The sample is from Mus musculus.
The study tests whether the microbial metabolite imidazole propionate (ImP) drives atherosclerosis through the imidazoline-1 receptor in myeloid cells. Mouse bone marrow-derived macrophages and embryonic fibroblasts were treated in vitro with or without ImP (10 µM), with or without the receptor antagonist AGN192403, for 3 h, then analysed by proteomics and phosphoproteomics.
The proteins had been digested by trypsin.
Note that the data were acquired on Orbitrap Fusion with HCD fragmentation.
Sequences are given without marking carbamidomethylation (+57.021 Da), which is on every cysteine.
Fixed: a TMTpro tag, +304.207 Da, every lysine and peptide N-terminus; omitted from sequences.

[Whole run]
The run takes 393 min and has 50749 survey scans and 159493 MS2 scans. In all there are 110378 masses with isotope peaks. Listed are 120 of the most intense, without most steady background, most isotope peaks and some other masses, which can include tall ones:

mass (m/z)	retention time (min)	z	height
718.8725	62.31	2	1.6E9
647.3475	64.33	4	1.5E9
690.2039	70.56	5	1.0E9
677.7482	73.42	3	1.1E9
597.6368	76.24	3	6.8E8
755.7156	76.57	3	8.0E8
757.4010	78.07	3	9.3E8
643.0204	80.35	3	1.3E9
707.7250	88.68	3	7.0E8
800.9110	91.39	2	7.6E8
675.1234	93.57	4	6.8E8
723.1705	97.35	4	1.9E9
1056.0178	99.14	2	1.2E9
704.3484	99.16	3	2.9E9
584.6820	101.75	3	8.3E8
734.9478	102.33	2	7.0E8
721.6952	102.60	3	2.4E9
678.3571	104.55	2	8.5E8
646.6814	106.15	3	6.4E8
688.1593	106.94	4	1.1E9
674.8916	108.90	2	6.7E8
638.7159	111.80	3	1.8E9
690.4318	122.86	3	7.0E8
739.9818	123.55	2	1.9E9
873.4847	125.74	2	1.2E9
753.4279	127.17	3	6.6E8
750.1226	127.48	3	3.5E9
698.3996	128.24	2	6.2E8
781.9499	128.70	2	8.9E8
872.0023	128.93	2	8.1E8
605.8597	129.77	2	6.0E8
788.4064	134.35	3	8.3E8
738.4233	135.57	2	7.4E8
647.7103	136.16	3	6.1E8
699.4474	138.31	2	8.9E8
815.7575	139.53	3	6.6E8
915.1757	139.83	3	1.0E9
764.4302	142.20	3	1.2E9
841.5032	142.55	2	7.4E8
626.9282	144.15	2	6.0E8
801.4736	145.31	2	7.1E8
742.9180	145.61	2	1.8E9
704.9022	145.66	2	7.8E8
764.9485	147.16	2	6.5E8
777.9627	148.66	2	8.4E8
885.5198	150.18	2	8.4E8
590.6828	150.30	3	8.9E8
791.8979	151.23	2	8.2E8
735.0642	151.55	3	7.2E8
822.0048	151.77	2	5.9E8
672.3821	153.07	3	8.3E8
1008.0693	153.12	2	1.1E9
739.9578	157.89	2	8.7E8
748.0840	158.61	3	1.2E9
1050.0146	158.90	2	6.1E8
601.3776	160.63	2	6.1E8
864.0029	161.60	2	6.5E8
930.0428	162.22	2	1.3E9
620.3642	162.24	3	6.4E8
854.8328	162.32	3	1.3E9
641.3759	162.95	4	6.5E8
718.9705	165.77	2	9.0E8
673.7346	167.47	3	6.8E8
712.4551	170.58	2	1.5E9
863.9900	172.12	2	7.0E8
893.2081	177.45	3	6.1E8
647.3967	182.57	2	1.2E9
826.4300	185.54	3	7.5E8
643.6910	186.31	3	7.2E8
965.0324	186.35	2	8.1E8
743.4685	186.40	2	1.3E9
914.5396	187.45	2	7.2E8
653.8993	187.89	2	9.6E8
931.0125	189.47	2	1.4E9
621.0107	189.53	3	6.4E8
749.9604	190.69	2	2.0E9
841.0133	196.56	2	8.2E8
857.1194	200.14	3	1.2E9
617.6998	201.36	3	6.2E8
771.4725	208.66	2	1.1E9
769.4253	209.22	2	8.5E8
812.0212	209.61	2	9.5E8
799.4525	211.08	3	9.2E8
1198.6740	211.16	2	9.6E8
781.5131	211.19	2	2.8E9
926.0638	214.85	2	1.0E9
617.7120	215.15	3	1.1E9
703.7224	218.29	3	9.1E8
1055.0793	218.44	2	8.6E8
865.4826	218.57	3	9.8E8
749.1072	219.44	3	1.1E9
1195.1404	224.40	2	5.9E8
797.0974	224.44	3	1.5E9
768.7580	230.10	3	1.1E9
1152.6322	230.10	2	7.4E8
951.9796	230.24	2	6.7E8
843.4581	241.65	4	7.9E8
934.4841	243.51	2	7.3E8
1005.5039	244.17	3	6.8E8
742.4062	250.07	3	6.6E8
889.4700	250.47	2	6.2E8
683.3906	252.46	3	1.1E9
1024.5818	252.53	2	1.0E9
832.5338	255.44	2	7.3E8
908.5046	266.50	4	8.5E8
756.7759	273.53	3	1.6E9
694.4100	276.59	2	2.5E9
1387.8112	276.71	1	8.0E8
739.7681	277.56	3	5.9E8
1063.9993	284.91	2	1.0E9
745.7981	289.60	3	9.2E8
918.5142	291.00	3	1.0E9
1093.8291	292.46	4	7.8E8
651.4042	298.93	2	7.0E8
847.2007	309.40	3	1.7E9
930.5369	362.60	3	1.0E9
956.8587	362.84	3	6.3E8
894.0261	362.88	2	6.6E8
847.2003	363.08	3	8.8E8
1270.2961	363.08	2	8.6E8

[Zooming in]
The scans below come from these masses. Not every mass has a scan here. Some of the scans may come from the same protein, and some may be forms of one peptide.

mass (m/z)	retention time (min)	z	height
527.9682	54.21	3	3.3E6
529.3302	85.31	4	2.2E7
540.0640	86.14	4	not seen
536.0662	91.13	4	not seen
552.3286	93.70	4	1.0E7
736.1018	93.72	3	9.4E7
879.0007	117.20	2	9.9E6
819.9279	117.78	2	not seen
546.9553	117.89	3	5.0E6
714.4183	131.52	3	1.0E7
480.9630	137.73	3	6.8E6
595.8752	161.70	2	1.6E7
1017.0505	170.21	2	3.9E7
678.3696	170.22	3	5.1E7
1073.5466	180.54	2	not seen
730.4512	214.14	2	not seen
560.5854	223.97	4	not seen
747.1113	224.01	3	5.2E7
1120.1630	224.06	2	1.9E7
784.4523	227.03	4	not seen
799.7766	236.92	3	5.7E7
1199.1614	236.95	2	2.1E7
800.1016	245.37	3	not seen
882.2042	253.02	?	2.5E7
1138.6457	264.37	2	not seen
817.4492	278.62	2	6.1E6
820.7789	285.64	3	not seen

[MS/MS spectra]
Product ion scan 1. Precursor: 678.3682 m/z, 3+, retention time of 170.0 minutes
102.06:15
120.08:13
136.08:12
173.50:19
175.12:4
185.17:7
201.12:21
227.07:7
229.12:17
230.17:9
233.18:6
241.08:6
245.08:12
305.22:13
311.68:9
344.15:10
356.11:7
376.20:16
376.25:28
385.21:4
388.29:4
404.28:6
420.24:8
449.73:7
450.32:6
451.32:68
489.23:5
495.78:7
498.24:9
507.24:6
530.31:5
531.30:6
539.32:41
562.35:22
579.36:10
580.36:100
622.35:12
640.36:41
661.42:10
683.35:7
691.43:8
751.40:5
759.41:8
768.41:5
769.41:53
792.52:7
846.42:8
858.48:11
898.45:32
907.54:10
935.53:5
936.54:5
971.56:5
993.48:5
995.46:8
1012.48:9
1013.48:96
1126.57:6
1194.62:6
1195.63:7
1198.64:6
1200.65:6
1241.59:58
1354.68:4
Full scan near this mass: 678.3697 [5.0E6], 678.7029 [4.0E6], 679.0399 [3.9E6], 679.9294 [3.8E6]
Best match: AYTEEDLDLVEK, near certain, 99%
Assigned peaks: 102.06 is imm. E, 136.08 is imm. Y, 201.12 is int. DL-28, 227.07 is int. ED-18, 229.12 is int. DL, 245.08 is int. ED, 305.22 is intact tag, 344.15 is int. DLD, 376.25 is b(1), 451.32 is y(1), 539.32 is b(2), 562.35 is y(2)-18, 580.36 is y(2), 622.35 is b(3)-18, 640.36 is b(3), 661.42 is y(3)-18, 751.40 is b(4)-18, 769.41 is b(4), 792.52 is y(4), 898.45 is b(5), 907.54 is y(5), 995.46 is b(6)-18, 1013.48 is b(6), 1126.57 is b(7), 1241.59 is b(8), 1354.68 is b(9)

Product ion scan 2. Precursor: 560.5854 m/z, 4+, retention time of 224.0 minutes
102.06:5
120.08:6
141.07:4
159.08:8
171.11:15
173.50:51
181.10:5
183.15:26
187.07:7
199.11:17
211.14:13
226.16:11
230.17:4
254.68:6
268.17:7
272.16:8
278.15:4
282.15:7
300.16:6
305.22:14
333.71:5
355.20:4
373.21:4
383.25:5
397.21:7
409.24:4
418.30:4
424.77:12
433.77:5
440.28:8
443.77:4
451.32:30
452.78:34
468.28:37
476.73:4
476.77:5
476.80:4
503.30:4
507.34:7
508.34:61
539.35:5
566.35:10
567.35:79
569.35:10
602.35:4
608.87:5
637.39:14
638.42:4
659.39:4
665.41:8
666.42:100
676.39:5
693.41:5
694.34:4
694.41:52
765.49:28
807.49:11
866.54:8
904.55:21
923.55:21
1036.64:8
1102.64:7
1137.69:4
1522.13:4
Best match: YVVVTGITPTPLGEGK, near certain, 99%
Assigned peaks: 102.06 is imm. E, 141.07 is int. TG-18, 159.08 is int. TG, 171.11 is int. GI, 181.10 is int. TP-18, 183.15 is int. PL-28, 187.07 is int. GE, 199.11 is int. TP, 211.14 is int. PL, 226.16 is y(1)^2, 254.68 is y(2)^2, 268.17 is int. PLG, 272.16 is int. TGI, 282.15 is int. TPT-18, 300.16 is int. TPT, 305.22 is intact tag, 373.21 is int. TGIT, 397.21 is int. TPTP, 409.24 is int. PTPL, 440.28 is a(1), 443.77 is y(6)-18^2, 451.32 is y(1), 452.78 is y(6)^2, 468.28 is b(1), 503.30 is y(7)^2, 508.34 is y(2), 539.35 is a(2), 567.35 is b(2), 602.35 is y(9)^2, 637.39 is y(3), 638.42 is a(3), 666.42 is b(3), 676.39 is y(4)-18, 694.41 is y(4), 765.49 is b(4), 807.49 is y(5), 866.54 is b(5), 904.55 is y(6), 923.55 is b(6), 1036.64 is b(7), 1102.64 is y(8), 1137.69 is b(8)

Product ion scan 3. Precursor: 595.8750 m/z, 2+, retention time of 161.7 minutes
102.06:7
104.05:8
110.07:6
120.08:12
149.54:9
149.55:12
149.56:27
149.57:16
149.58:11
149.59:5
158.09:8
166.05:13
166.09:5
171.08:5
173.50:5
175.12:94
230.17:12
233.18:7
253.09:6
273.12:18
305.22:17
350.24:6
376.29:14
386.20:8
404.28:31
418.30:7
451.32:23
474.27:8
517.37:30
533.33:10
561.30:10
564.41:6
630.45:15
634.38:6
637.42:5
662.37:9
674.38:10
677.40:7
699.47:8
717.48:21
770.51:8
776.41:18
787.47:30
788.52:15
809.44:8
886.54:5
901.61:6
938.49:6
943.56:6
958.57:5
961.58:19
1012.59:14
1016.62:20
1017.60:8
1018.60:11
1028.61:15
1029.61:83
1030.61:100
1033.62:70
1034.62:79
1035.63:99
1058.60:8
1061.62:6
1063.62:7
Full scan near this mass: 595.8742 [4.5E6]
Best match: VLLSALDR, near certain, 99%
Assigned peaks: 158.09 is y(1)-17, 175.12 is y(1), 273.12 is y(2)-17, 305.22 is intact tag, 376.29 is a(1), 386.20 is y(3)-17, 404.28 is b(1), 474.27 is y(4), 517.37 is b(2), 561.30 is y(5), 630.45 is b(3), 674.38 is y(6), 699.47 is b(4)-18, 717.48 is b(4), 770.51 is b(5)-18, 787.47 is y(7), 788.52 is b(5), 901.61 is b(6)

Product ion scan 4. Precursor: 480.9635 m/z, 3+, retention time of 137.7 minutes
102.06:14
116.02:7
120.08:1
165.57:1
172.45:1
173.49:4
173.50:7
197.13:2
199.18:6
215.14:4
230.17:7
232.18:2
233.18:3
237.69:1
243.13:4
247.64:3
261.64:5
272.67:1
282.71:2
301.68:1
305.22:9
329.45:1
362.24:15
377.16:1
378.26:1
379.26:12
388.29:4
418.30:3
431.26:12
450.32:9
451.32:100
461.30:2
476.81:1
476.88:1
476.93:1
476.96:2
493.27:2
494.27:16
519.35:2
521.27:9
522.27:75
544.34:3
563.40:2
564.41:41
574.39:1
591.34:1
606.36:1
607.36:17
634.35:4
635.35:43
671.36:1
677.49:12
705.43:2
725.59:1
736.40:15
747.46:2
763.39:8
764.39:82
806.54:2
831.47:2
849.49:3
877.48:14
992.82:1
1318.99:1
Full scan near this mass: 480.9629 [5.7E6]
Best match: GCLELIK, near certain, 99%
Assigned peaks: 102.06 is imm. E, 215.14 is int. LE-28, 243.13 is int. LE, 282.71 is y(2)^2, 305.22 is intact tag, 362.24 is b(1), 451.32 is y(1), 494.27 is a(2), 522.27 is b(2), 564.41 is y(2), 607.36 is a(3), 635.35 is b(3), 677.49 is y(3), 736.40 is a(4), 764.39 is b(4), 806.54 is y(4), 849.49 is a(5), 877.48 is b(5)

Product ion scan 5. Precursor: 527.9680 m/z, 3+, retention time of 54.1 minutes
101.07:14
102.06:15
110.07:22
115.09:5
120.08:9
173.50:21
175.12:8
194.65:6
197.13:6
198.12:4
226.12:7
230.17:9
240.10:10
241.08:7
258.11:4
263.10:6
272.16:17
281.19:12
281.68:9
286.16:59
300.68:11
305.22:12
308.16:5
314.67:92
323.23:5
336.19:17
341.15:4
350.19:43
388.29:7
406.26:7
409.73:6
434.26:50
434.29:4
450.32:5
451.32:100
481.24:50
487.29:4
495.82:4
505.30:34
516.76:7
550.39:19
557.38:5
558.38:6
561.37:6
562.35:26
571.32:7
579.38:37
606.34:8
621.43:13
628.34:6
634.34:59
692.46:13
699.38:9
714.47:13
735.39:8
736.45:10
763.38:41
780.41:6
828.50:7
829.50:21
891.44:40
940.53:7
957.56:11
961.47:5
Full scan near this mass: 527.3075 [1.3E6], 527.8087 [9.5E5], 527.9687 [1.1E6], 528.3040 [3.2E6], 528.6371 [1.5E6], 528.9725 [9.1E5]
Best match: EHGAFDAVK, near certain, 99%
Assigned peaks: 102.06 is imm. E, 110.07 is imm. H, 120.08 is imm. F, 263.10 is int. FD, 286.16 is b(2)^2, 305.22 is intact tag, 314.67 is b(3)^2, 350.19 is b(4)^2, 406.26 is a(1), 434.26 is b(1), 434.29 is y(1)-17, 451.32 is y(1), 481.24 is b(6)^2, 516.76 is b(7)^2, 550.39 is y(2), 571.32 is b(2), 621.43 is y(3), 628.34 is b(3), 699.38 is b(4), 736.45 is y(4), 961.47 is b(6)
Apparently also in the isolation window: EAEEQLQK, 3+, precursor 528.30. Ions: 505.30 is b(2), 579.38 is y(2), 634.34 is b(3), 692.46 is y(3), 763.38 is b(4), 891.44 is b(5)

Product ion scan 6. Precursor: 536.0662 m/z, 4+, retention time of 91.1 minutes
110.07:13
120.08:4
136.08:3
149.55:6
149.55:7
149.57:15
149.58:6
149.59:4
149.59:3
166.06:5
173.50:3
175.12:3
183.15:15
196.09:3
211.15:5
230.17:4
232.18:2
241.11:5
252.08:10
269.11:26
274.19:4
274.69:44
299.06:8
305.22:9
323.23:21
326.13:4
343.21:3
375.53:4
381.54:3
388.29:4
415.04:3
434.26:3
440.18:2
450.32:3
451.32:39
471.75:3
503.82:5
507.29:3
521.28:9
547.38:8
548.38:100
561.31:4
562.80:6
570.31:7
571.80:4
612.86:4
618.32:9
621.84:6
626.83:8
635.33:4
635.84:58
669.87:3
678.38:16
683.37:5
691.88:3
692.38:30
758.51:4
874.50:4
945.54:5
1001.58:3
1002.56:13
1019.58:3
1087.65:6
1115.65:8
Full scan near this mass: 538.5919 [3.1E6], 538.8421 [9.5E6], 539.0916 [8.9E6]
Best match: MHGGGPTVTAGLPLPK, very likely, 90%
Assigned peaks: 110.07 is imm. H, 183.15 is int. LP-28, 211.15 is int. LP, 274.69 is y(2)^2, 305.22 is intact tag, 451.32 is y(1), 471.75 is b(7)^2, 521.28 is b(8)^2, 548.38 is y(2), 562.80 is b(9)-18^2, 571.80 is b(9)^2, 626.83 is b(11)-18^2, 635.84 is b(11)^2, 683.37 is b(12)-18^2, 692.38 is b(12)^2, 758.51 is y(4)

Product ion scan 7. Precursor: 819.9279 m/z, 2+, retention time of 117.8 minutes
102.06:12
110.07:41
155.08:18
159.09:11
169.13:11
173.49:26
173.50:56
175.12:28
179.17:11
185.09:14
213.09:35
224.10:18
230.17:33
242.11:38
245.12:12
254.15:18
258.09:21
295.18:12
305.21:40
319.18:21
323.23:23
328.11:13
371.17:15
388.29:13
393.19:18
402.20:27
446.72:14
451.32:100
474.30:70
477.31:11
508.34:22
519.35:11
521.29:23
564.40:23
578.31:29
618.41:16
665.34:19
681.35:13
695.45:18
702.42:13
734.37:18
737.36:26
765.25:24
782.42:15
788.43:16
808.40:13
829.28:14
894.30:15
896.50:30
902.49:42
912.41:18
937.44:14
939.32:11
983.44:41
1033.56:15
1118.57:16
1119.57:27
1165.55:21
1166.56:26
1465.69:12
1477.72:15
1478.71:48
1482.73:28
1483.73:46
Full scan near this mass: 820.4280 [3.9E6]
Best match: TDTDAELDLVSR, near certain, 99%
Assigned peaks: 102.06 is imm. E, 175.12 is y(1), 245.12 is y(2)-17, 305.21 is intact tag, 474.30 is y(4), 521.29 is b(2), 702.42 is y(6), 737.36 is b(4), 808.40 is b(5), 902.49 is y(8), 937.44 is b(6), 1118.57 is y(10), 1165.55 is b(8), 1166.56 is b(8) 13C

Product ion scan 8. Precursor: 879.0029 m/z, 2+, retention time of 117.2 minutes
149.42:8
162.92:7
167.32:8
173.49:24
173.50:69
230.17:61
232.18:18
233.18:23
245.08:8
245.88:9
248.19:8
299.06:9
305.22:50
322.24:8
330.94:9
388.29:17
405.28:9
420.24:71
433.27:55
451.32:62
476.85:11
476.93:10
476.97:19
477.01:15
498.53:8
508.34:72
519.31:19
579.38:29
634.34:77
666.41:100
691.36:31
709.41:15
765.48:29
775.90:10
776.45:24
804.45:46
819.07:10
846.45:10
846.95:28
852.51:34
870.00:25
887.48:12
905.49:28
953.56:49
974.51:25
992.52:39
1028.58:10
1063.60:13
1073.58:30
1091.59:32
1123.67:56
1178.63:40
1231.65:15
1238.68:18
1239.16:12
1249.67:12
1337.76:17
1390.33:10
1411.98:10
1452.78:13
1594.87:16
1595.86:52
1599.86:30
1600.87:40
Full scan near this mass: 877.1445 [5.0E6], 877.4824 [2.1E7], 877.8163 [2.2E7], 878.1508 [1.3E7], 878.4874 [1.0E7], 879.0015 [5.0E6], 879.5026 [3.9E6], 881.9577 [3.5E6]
Best match: DVDGLTSVSAGK, near certain, 99%
Assigned peaks: 305.22 is intact tag, 420.24 is b(1), 451.32 is y(1), 508.34 is y(2), 519.31 is b(2), 579.38 is y(3), 634.34 is b(3), 666.41 is y(4), 691.36 is b(4), 765.48 is y(5), 776.45 is a(5), 804.45 is b(5), 852.51 is y(6), 870.00 is p-18^2, 887.48 is b(6)-18, 905.49 is b(6), 953.56 is y(7), 974.51 is b(7)-18, 992.52 is b(7), 1063.60 is a(8), 1073.58 is b(8)-18, 1091.59 is b(8), 1123.67 is y(9), 1178.63 is b(9), 1231.65 is b(10)-18, 1249.67 is b(10), 1337.76 is y(11)

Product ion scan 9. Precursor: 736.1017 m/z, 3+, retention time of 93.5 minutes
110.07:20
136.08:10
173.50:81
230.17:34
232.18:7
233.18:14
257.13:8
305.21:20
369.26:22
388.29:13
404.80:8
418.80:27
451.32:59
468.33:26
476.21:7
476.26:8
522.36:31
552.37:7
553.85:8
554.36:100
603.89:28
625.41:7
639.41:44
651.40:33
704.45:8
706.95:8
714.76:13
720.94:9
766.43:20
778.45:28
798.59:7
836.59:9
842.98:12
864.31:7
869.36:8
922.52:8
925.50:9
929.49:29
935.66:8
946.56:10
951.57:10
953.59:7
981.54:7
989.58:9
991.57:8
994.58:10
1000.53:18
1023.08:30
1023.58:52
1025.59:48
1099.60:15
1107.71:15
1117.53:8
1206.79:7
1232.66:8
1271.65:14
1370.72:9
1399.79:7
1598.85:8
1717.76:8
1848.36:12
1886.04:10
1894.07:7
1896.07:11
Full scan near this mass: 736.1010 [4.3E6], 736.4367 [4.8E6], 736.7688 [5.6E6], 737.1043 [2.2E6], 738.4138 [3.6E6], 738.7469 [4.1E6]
Best match: KVVGDVAYDEAK, near certain, 99%
Assigned peaks: 136.08 is imm. Y, 305.21 is intact tag, 369.26 is b(1)^2, 418.80 is b(2)^2, 451.32 is y(1), 468.33 is b(3)^2, 522.36 is y(2), 554.36 is b(5)^2, 603.89 is b(6)^2, 639.41 is b(7)^2, 651.40 is y(3), 720.94 is b(8)^2, 766.43 is y(4), 778.45 is b(9)^2, 836.59 is b(2), 842.98 is b(10)^2, 929.49 is y(5), 935.66 is b(3), 1000.53 is y(6), 1099.60 is y(7), 1107.71 is b(5), 1271.65 is y(9), 1370.72 is y(10)

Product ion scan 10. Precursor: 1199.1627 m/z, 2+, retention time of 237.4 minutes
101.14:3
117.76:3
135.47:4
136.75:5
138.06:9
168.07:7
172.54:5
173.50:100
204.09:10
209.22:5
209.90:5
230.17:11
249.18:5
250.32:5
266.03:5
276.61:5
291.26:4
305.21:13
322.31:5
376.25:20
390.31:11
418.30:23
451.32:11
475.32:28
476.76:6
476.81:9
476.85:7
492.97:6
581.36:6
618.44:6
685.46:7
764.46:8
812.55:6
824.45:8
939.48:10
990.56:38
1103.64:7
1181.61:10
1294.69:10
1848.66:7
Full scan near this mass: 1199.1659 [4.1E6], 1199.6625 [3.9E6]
Best match: IYGADDIELLPEAQNK, near certain, 99%
Assigned peaks: 305.21 is intact tag, 390.31 is a(1), 418.30 is b(1), 451.32 is y(1), 581.36 is b(2), 764.46 is y(4), 824.45 is b(5), 939.48 is b(6), 990.56 is y(6), 1103.64 is y(7), 1181.61 is b(8), 1294.69 is b(9)

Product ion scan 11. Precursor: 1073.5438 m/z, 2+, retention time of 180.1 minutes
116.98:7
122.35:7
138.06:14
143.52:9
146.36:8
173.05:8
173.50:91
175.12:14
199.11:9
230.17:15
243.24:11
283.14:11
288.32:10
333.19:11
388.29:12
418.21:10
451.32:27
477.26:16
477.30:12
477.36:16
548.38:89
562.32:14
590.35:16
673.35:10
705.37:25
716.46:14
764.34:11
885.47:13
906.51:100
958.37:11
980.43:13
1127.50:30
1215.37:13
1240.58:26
Best match: GDLN[+0.9840]DCFIPCTPK, near certain, 99%
Assigned peaks: 199.11 is int. TP, 451.32 is y(1), 477.26 is b(2), 548.38 is y(2), 590.35 is b(3), 705.37 is b(4), 906.51 is y(5), 980.43 is b(6), 1127.50 is b(7), 1240.58 is b(8)

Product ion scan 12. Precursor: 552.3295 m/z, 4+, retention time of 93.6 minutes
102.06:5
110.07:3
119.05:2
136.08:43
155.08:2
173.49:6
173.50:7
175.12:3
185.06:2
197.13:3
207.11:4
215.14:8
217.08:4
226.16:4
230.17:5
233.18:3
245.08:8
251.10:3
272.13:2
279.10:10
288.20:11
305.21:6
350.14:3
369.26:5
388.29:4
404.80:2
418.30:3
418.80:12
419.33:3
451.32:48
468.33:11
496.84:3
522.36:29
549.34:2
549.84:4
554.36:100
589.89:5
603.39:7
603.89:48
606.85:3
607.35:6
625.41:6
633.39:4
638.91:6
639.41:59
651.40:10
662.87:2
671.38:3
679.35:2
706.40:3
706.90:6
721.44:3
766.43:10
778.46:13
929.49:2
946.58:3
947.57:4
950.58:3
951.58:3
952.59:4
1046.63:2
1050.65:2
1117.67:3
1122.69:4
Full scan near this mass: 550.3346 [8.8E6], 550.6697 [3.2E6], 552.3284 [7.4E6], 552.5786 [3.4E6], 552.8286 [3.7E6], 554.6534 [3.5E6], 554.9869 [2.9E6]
Same neutral mass as scan 9, in a different charge state and at about the same time. The peaks in common include scan 9's b(6)^2, b(7)^2, b(9)^2, y(1), y(2), y(3), y(4) and y(5).
Best match: KVVGDVAYDEAK, near certain, 99%
Assigned peaks: 102.06 is imm. E, 136.08 is imm. Y, 217.08 is int. DE-28, 226.16 is y(1)^2, 245.08 is int. DE, 251.10 is int. YD-28, 272.13 is int. VGD, 279.10 is int. YD, 305.21 is intact tag, 350.14 is int. AYD, 369.26 is b(1)^2, 418.80 is b(2)^2, 451.32 is y(1), 468.33 is b(3)^2, 496.84 is b(4)^2, 522.36 is y(2), 554.36 is b(5)^2, 603.89 is b(6)^2, 633.39 is y(3)-18, 639.41 is b(7)^2, 651.40 is y(3), 766.43 is y(4), 778.46 is b(9)^2, 929.49 is y(5)

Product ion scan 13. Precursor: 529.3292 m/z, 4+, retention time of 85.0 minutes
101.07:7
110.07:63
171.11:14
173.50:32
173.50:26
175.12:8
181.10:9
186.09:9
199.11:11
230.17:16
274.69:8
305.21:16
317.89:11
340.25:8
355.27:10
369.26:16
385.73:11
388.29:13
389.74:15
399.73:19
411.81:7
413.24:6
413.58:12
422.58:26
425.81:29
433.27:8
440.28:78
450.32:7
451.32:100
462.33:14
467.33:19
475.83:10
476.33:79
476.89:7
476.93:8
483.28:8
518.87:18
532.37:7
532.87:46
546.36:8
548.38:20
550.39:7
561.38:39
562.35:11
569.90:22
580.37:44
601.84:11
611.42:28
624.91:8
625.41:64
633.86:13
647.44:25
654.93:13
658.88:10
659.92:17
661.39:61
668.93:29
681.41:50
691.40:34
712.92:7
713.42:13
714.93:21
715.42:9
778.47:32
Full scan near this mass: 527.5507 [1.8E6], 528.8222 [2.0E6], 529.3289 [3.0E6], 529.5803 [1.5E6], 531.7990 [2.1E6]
Best match: KITIGQSPTEK, near certain, 99%
Assigned peaks: 101.07 is imm. Q, 171.11 is int. IG, 181.10 is int. PT-18, 186.09 is int. GQ, 199.11 is int. PT, 305.21 is intact tag, 369.26 is b(1)^2, 389.74 is y(4)^2, 425.81 is b(2)^2, 451.32 is y(1), 467.33 is b(3)-18^2, 476.33 is b(3)^2, 532.87 is b(4)^2, 561.38 is b(5)^2, 562.35 is y(2)-18, 580.37 is y(2), 625.41 is b(6)^2, 659.92 is b(7)-18^2, 668.93 is b(7)^2, 681.41 is y(3), 778.47 is y(4)

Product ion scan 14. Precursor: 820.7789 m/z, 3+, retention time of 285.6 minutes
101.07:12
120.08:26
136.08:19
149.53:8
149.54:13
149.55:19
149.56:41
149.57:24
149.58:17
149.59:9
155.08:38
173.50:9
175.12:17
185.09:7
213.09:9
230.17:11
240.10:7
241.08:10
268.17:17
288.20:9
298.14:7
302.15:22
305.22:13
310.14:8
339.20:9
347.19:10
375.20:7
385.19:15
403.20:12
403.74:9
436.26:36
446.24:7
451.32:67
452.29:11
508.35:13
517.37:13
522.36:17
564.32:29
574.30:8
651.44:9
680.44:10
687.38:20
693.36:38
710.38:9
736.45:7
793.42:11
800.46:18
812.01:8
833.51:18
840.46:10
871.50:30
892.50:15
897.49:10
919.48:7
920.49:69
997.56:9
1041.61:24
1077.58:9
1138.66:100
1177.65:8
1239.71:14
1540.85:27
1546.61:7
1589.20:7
Best match: MQEQVPGFTPGLAILQVGDR, near certain, 99%
Assigned peaks: 101.07 is imm. Q, 120.08 is imm. F, 155.08 is int. PG, 175.12 is y(1), 268.17 is int. PGL, 302.15 is int. PGF, 305.22 is intact tag, 339.20 is int. PGLA, 403.20 is int. PGFT, 436.26 is b(1), 446.24 is y(4), 452.29 is int. PGLAI, 564.32 is b(2), 574.30 is y(5), 687.38 is y(6), 693.36 is b(3), 800.46 is y(7), 871.50 is y(8), 892.50 is a(5), 920.49 is b(5), 1041.61 is y(10), 1138.66 is y(11), 1239.71 is y(12), 1540.85 is y(15)

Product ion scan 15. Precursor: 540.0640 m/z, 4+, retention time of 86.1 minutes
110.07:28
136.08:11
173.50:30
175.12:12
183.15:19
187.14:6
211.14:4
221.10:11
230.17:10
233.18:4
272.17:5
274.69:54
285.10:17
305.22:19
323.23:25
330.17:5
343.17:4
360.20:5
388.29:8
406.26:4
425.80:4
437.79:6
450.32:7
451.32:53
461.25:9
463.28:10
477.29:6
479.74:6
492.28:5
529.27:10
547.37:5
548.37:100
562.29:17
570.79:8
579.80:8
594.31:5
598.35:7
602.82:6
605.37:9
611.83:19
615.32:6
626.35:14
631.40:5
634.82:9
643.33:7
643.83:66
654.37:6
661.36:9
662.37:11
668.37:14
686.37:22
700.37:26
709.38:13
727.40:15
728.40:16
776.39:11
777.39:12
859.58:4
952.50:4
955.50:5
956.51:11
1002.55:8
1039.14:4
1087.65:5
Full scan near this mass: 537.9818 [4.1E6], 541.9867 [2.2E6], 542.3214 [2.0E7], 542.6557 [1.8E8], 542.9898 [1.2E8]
Relative to scan 6, this peptide measures about 15.99 Da heavier. The peaks in common include that scan's y(1), y(2) and y(2)^2. Shifted by that mass, divided by the ion's charge: scan 6's b(7)^2 to 479.74, b(8)^2 to 529.27, b(9)^2 to 579.80, b(11)^2 to 643.83, b(12)^2 to 700.37.
Best match: M[+15.9949]HGGGPTVTAGLPLPK, near certain, 99%
Assigned peaks: 110.07 is imm. H, 183.15 is int. LP-28, 211.14 is int. LP, 274.69 is y(2)^2, 305.22 is intact tag, 343.17 is b(4)-18^2, 451.32 is y(1), 479.74 is b(7)^2, 529.27 is b(8)^2, 548.37 is y(2), 570.79 is b(9)-18^2, 579.80 is b(9)^2, 615.32 is b(10)^2, 634.82 is b(11)-18^2, 643.83 is b(11)^2, 700.37 is b(12)^2

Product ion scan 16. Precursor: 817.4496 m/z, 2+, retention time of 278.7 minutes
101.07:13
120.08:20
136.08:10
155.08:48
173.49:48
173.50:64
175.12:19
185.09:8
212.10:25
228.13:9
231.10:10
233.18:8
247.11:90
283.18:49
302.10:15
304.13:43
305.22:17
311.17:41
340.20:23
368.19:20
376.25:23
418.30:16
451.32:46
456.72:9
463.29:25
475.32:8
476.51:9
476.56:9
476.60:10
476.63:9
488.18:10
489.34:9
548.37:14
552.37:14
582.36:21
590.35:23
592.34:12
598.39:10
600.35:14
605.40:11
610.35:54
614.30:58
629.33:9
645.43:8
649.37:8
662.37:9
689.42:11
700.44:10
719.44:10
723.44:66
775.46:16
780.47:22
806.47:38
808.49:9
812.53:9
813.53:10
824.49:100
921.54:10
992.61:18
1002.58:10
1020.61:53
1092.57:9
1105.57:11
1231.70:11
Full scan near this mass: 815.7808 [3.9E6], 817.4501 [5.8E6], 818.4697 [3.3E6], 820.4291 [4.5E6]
Best match: ASFITPVPGGVGPM, near certain, 99%
Assigned peaks: 120.08 is imm. F, 155.08 is int. PG, 212.10 is int. PGG, 247.11 is y(2), 304.13 is y(3), 305.22 is intact tag, 311.17 is int. VPGG, 368.19 is int. PGGVG, 376.25 is b(1), 463.29 is b(2), 582.36 is a(3), 592.34 is b(3)-18, 610.35 is b(3), 614.30 is y(7), 723.44 is b(4), 806.47 is b(5)-18, 824.49 is b(5), 921.54 is b(6), 992.61 is a(7), 1020.61 is b(7), 1231.70 is b(10)

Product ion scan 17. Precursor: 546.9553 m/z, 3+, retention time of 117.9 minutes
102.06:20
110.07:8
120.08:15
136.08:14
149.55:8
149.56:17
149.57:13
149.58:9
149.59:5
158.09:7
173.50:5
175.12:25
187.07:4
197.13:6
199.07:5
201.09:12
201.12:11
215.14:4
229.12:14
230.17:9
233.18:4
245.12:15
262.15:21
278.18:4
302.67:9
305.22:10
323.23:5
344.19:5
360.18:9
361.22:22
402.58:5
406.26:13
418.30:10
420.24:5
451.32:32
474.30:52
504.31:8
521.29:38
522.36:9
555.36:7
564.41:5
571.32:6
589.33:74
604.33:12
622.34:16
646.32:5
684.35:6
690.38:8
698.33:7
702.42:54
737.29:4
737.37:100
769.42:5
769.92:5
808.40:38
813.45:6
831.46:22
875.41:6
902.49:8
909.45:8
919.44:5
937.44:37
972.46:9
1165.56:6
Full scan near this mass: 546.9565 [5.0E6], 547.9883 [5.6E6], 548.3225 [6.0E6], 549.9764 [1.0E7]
The same neutral mass as scan 7, in a different charge state and at about the same time. The peaks in common include scan 7's b(4), b(5), b(6), b(8), y(1), y(4), y(6) and y(8).
Best match: TDTDAELDLVSR, near certain, 99%
Assigned peaks: 102.06 is imm. E, 158.09 is y(1)-17, 175.12 is y(1), 187.07 is int. DA, 201.09 is int. AE, 201.12 is int. LD-28, 229.12 is int. LD, 245.12 is y(2)-17, 262.15 is y(2), 305.22 is intact tag, 344.19 is y(3)-17, 361.22 is y(3), 406.26 is b(1), 474.30 is y(4), 521.29 is b(2), 571.32 is y(5)-18, 589.33 is y(5), 604.33 is b(3)-18, 622.34 is b(3), 702.42 is y(6), 737.37 is b(4), 808.40 is b(5), 813.45 is y(7)-18, 831.46 is y(7), 902.49 is y(8), 909.45 is a(6), 919.44 is b(6)-18, 937.44 is b(6), 1165.56 is b(8)

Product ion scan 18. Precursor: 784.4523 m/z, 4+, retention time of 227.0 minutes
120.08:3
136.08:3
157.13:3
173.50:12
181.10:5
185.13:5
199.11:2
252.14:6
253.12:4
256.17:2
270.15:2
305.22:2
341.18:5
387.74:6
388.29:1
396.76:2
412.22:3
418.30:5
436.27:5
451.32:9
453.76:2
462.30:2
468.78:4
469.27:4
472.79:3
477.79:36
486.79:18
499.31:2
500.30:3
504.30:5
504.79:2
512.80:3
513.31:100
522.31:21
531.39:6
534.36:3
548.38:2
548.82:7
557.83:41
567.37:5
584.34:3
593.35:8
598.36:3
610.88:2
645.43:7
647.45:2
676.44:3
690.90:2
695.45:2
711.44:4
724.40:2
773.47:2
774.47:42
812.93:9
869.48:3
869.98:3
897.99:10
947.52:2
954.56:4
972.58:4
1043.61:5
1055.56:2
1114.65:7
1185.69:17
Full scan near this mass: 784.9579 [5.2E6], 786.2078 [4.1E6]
Best match: KGEPISCEDLGVSGALTVLM[+15.9949]K picked at isotope +2, very likely, 90%
Assigned peaks: 305.22 is intact tag, 451.32 is y(1), 462.30 is b(3)^2, 534.36 is y(2)-64, 567.37 is b(5)^2, 598.36 is y(2), 610.88 is b(6)^2, 647.45 is y(3)-64, 690.90 is b(7)^2, 711.44 is y(3), 812.93 is b(9)^2, 869.48 is b(10)^2, 869.98 is b(10)^2 13C, 897.99 is b(11)^2, 947.52 is b(12)^2

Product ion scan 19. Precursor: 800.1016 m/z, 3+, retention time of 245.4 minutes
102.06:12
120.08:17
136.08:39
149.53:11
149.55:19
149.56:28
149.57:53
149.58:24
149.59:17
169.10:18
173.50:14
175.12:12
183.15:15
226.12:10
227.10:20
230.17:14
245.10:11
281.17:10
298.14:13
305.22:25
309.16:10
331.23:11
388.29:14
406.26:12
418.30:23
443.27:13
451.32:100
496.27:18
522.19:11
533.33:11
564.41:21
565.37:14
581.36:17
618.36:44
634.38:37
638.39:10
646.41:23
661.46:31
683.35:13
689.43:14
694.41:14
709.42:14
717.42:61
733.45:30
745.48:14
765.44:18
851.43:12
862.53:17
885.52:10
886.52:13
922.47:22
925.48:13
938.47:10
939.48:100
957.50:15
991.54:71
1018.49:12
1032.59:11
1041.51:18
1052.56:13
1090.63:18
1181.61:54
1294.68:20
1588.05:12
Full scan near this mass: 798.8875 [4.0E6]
Against scan 10, this peptide measures about 0.97 Da heavier. The peaks in common include scan 10's b(1), b(2), b(6), b(8), b(9) and y(1). Shifted by that mass: that scan's y(4) to 765.44, y(6) to 991.54.
Best match: IYGADDIELLPEAQ[+0.9840]NK, very likely, 95%
Assigned peaks: 102.06 is imm. E, 136.08 is imm. Y, 298.14 is int. PEA, 305.22 is intact tag, 418.30 is b(1), 451.32 is y(1), 496.27 is y(6)^2, 565.37 is y(2), 581.36 is b(2), 638.39 is b(3), 694.41 is y(3), 709.42 is b(4), 765.44 is y(4), 939.48 is b(6), 991.54 is y(6), 1052.56 is b(7), 1181.61 is b(8), 1294.68 is b(9)

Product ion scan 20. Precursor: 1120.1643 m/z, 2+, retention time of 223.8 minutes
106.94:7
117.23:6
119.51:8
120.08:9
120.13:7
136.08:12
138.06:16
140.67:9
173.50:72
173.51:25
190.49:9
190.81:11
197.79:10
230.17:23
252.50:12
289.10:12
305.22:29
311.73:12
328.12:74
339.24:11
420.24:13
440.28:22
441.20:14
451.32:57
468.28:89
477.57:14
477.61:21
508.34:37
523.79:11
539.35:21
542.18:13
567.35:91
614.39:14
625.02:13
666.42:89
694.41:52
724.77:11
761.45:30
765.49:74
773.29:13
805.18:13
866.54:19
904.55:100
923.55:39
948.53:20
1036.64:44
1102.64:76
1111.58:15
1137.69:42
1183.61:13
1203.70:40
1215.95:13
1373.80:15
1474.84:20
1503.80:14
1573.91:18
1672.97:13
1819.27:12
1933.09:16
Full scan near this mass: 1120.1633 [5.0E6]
The same neutral mass as scan 2, at another charge and at about the same time. The peaks in common include scan 2's b(6), b(7), b(8), y(1), y(2), y(4), y(6) and y(8).
Best match: YVVVTGITPTPLGEGK, near certain, 99%
Assigned peaks: 136.08 is imm. Y, 305.22 is intact tag, 440.28 is a(1), 451.32 is y(1), 468.28 is b(1), 508.34 is y(2), 539.35 is a(2), 567.35 is b(2), 666.42 is b(3), 694.41 is y(4), 765.49 is b(4), 866.54 is b(5), 904.55 is y(6), 923.55 is b(6), 1036.64 is b(7), 1102.64 is y(8), 1137.69 is b(8), 1203.70 is y(9), 1373.80 is y(11), 1474.84 is y(12), 1573.91 is y(13)

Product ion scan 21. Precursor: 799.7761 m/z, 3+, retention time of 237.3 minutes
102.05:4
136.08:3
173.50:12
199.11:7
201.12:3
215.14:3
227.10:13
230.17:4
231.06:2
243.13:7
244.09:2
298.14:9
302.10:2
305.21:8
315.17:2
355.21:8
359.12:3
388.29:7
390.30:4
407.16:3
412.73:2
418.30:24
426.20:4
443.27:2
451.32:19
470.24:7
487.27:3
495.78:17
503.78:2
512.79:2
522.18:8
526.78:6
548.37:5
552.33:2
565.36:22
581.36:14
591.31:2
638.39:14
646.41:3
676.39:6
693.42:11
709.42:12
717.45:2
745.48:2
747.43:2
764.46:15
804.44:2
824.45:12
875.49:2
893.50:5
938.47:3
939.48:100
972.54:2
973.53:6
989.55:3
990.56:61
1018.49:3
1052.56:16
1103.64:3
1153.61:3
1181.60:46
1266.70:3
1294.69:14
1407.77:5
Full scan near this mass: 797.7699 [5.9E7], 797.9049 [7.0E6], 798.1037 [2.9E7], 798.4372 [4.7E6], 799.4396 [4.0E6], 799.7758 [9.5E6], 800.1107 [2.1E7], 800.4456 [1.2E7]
Same neutral mass as scan 10, in a different charge state and at about the same time. Recurring here: scan 10's b(5), b(6), b(8), b(9), y(1), y(4), y(6) and y(7).
Best match: IYGADDIELLPEAQNK, near certain, 99%
Assigned peaks: 102.05 is imm. E, 136.08 is imm. Y, 199.11 is int. PE-28, 215.14 is int. IE-28, 227.10 is int. PE, 231.06 is int. DD, 243.13 is int. IE, 244.09 is int. GAD, 298.14 is int. PEA, 302.10 is int. ADD, 305.21 is intact tag, 359.12 is int. GADD, 390.30 is a(1), 407.16 is int. YGAD, 418.30 is b(1), 426.20 is int. PEAQ, 451.32 is y(1), 487.27 is y(6)-17^2, 495.78 is y(6)^2, 552.33 is y(7)^2, 565.36 is y(2), 581.36 is b(2), 638.39 is b(3), 676.39 is y(3)-17, 693.42 is y(3), 709.42 is b(4), 747.43 is y(4)-17, 764.46 is y(4), 824.45 is b(5), 875.49 is y(5)-18, 893.50 is y(5), 939.48 is b(6), 972.54 is y(6)-18, 973.53 is y(6)-17, 990.56 is y(6), 1052.56 is b(7), 1103.64 is y(7), 1153.61 is a(8), 1181.60 is b(8), 1266.70 is a(9), 1294.69 is b(9), 1407.77 is b(10)

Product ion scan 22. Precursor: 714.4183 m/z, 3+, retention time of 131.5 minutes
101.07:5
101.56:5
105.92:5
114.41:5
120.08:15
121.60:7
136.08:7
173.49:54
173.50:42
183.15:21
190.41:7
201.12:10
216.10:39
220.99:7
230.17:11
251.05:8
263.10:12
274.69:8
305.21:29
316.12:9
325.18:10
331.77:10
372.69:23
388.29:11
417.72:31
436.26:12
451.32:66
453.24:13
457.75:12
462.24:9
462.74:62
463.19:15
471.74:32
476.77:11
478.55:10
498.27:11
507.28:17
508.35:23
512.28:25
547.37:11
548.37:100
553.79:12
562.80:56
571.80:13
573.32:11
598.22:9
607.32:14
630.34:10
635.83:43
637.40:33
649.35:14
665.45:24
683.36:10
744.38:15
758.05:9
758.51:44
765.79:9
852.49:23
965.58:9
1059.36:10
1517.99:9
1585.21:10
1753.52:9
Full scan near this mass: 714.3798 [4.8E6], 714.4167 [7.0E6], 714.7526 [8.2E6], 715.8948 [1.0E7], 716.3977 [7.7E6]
The same neutral mass as scan 6, at another charge, but 40 min later. The peaks in common include that scan's b(7)^2, b(9)^2, b(11)^2, y(1), y(2), y(2)^2 and y(4).
Best match: MHGGGPTVTAGLPLPK, near certain, 99%
Assigned peaks: 201.12 is int. TV, 274.69 is y(2)^2, 305.21 is intact tag, 372.69 is b(5)^2, 436.26 is b(1), 451.32 is y(1), 462.74 is b(7)-18^2, 471.74 is b(7)^2, 512.28 is b(8)-18^2, 548.37 is y(2), 562.80 is b(9)-18^2, 571.80 is b(9)^2, 573.32 is b(2), 607.32 is b(10)^2, 630.34 is b(3), 635.83 is b(11)^2, 744.38 is b(5), 758.51 is y(4)

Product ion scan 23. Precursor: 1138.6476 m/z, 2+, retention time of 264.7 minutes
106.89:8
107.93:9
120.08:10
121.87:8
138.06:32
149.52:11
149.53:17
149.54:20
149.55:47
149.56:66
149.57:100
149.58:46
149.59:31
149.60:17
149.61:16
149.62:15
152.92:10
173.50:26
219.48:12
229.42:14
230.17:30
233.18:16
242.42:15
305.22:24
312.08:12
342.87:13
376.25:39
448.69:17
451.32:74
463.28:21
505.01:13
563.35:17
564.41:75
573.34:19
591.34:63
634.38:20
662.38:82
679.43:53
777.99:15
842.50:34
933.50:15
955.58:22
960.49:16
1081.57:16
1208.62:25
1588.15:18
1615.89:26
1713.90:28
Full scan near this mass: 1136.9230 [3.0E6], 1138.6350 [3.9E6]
Best match: ASQAPSSFQLLYDLK, near certain, 99%
Assigned peaks: 120.08 is imm. F, 305.22 is intact tag, 376.25 is b(1), 451.32 is y(1), 463.28 is b(2), 563.35 is a(3), 564.41 is y(2), 573.34 is b(3)-18, 591.34 is b(3), 634.38 is a(4), 662.38 is b(4), 679.43 is y(3), 842.50 is y(4), 933.50 is b(7), 955.58 is y(5), 1208.62 is b(9)

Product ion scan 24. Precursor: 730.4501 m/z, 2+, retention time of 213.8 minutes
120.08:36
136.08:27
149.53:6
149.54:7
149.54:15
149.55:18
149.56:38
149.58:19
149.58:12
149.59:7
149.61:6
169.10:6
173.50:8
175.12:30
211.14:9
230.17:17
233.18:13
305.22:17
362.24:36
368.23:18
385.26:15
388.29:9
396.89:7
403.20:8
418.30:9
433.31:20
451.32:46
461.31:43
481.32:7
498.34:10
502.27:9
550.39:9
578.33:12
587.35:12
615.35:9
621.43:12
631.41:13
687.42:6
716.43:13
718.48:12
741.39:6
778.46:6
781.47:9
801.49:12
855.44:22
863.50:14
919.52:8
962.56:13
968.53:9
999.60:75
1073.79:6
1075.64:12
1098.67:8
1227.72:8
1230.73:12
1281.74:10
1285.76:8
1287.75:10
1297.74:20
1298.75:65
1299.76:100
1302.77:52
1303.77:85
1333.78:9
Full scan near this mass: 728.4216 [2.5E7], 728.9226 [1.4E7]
Best match: GVPTGFVLPIR, near certain, 99%
Assigned peaks: 120.08 is imm. F, 175.12 is y(1), 305.22 is intact tag, 362.24 is b(1), 368.23 is y(3)-17, 385.26 is y(3), 403.20 is int. PTGF, 433.31 is a(2), 461.31 is b(2), 481.32 is y(4)-17, 498.34 is y(4), 502.27 is int. PTGFV, 615.35 is int. PTGFVL, 716.43 is b(5), 801.49 is y(7), 863.50 is b(6), 962.56 is b(7), 999.60 is y(9), 1075.64 is b(8), 1098.67 is y(10)

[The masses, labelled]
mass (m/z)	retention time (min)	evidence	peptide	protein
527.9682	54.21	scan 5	EHGAFDAVK	Mthfd1
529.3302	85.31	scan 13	KITIGQSPTEK	Mthfd1
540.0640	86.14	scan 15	M[+15.9949]HGGGPTVTAGLPLPK	Mthfd1
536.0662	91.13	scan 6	MHGGGPTVTAGLPLPK	Mthfd1
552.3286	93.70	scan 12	KVVGDVAYDEAK	Mthfd1
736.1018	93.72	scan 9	KVVGDVAYDEAK	Mthfd1
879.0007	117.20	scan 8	DVDGLTSVSAGK	Mthfd1
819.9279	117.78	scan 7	TDTDAELDLVSR	Mthfd1
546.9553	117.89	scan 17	TDTDAELDLVSR	Mthfd1
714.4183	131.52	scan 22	MHGGGPTVTAGLPLPK	Mthfd1
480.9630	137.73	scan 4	GCLELIK	Mthfd1
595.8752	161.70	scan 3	VLLSALDR	Mthfd1
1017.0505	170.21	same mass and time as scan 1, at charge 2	AYTEEDLDLVEK	Mthfd1
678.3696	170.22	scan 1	AYTEEDLDLVEK	Mthfd1
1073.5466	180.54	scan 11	GDLN[+0.9840]DCFIPCTPK	Mthfd1
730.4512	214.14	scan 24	GVPTGFVLPIR	Mthfd1
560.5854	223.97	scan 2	YVVVTGITPTPLGEGK	Mthfd1
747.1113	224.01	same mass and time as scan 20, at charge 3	YVVVTGITPTPLGEGK	Mthfd1
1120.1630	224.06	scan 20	YVVVTGITPTPLGEGK	Mthfd1
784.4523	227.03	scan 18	KGEPISCEDLGVSGALTVLM[+15.9949]K picked at isotope +2	Mthfd1
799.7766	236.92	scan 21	IYGADDIELLPEAQNK	Mthfd1
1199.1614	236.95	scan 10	IYGADDIELLPEAQNK	Mthfd1
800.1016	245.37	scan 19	IYGADDIELLPEAQ[+0.9840]NK	Mthfd1
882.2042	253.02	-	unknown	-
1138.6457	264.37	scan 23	ASQAPSSFQLLYDLK	Mthfd1
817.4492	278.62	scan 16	ASFITPVPGGVGPM	Mthfd1 (or a close relative)
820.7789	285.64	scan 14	MQEQVPGFTPGLAILQVGDR	Mthfd1

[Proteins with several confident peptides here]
- Scans 1, 2, 3, 4, 5, 6, 7, 8, 9, 10, 11, 12, 13, 14, 15, 16, 17, 18, 19, 20, 21, 22, 23 and 24: 17 peptides of C-1-tetrahydrofolate synthase, cytoplasmic (Mthfd1, Q922D8). These scans cover residues 27-46, 123-134, 138-157, 251-262, 265-278, 355-362, 371-386, 543-553, 596-616, 706-733, 761-772, 776-784, 805-819, 833-848 and 879-889 of its 935 residues. 1 of the peptides could also come from a close relative.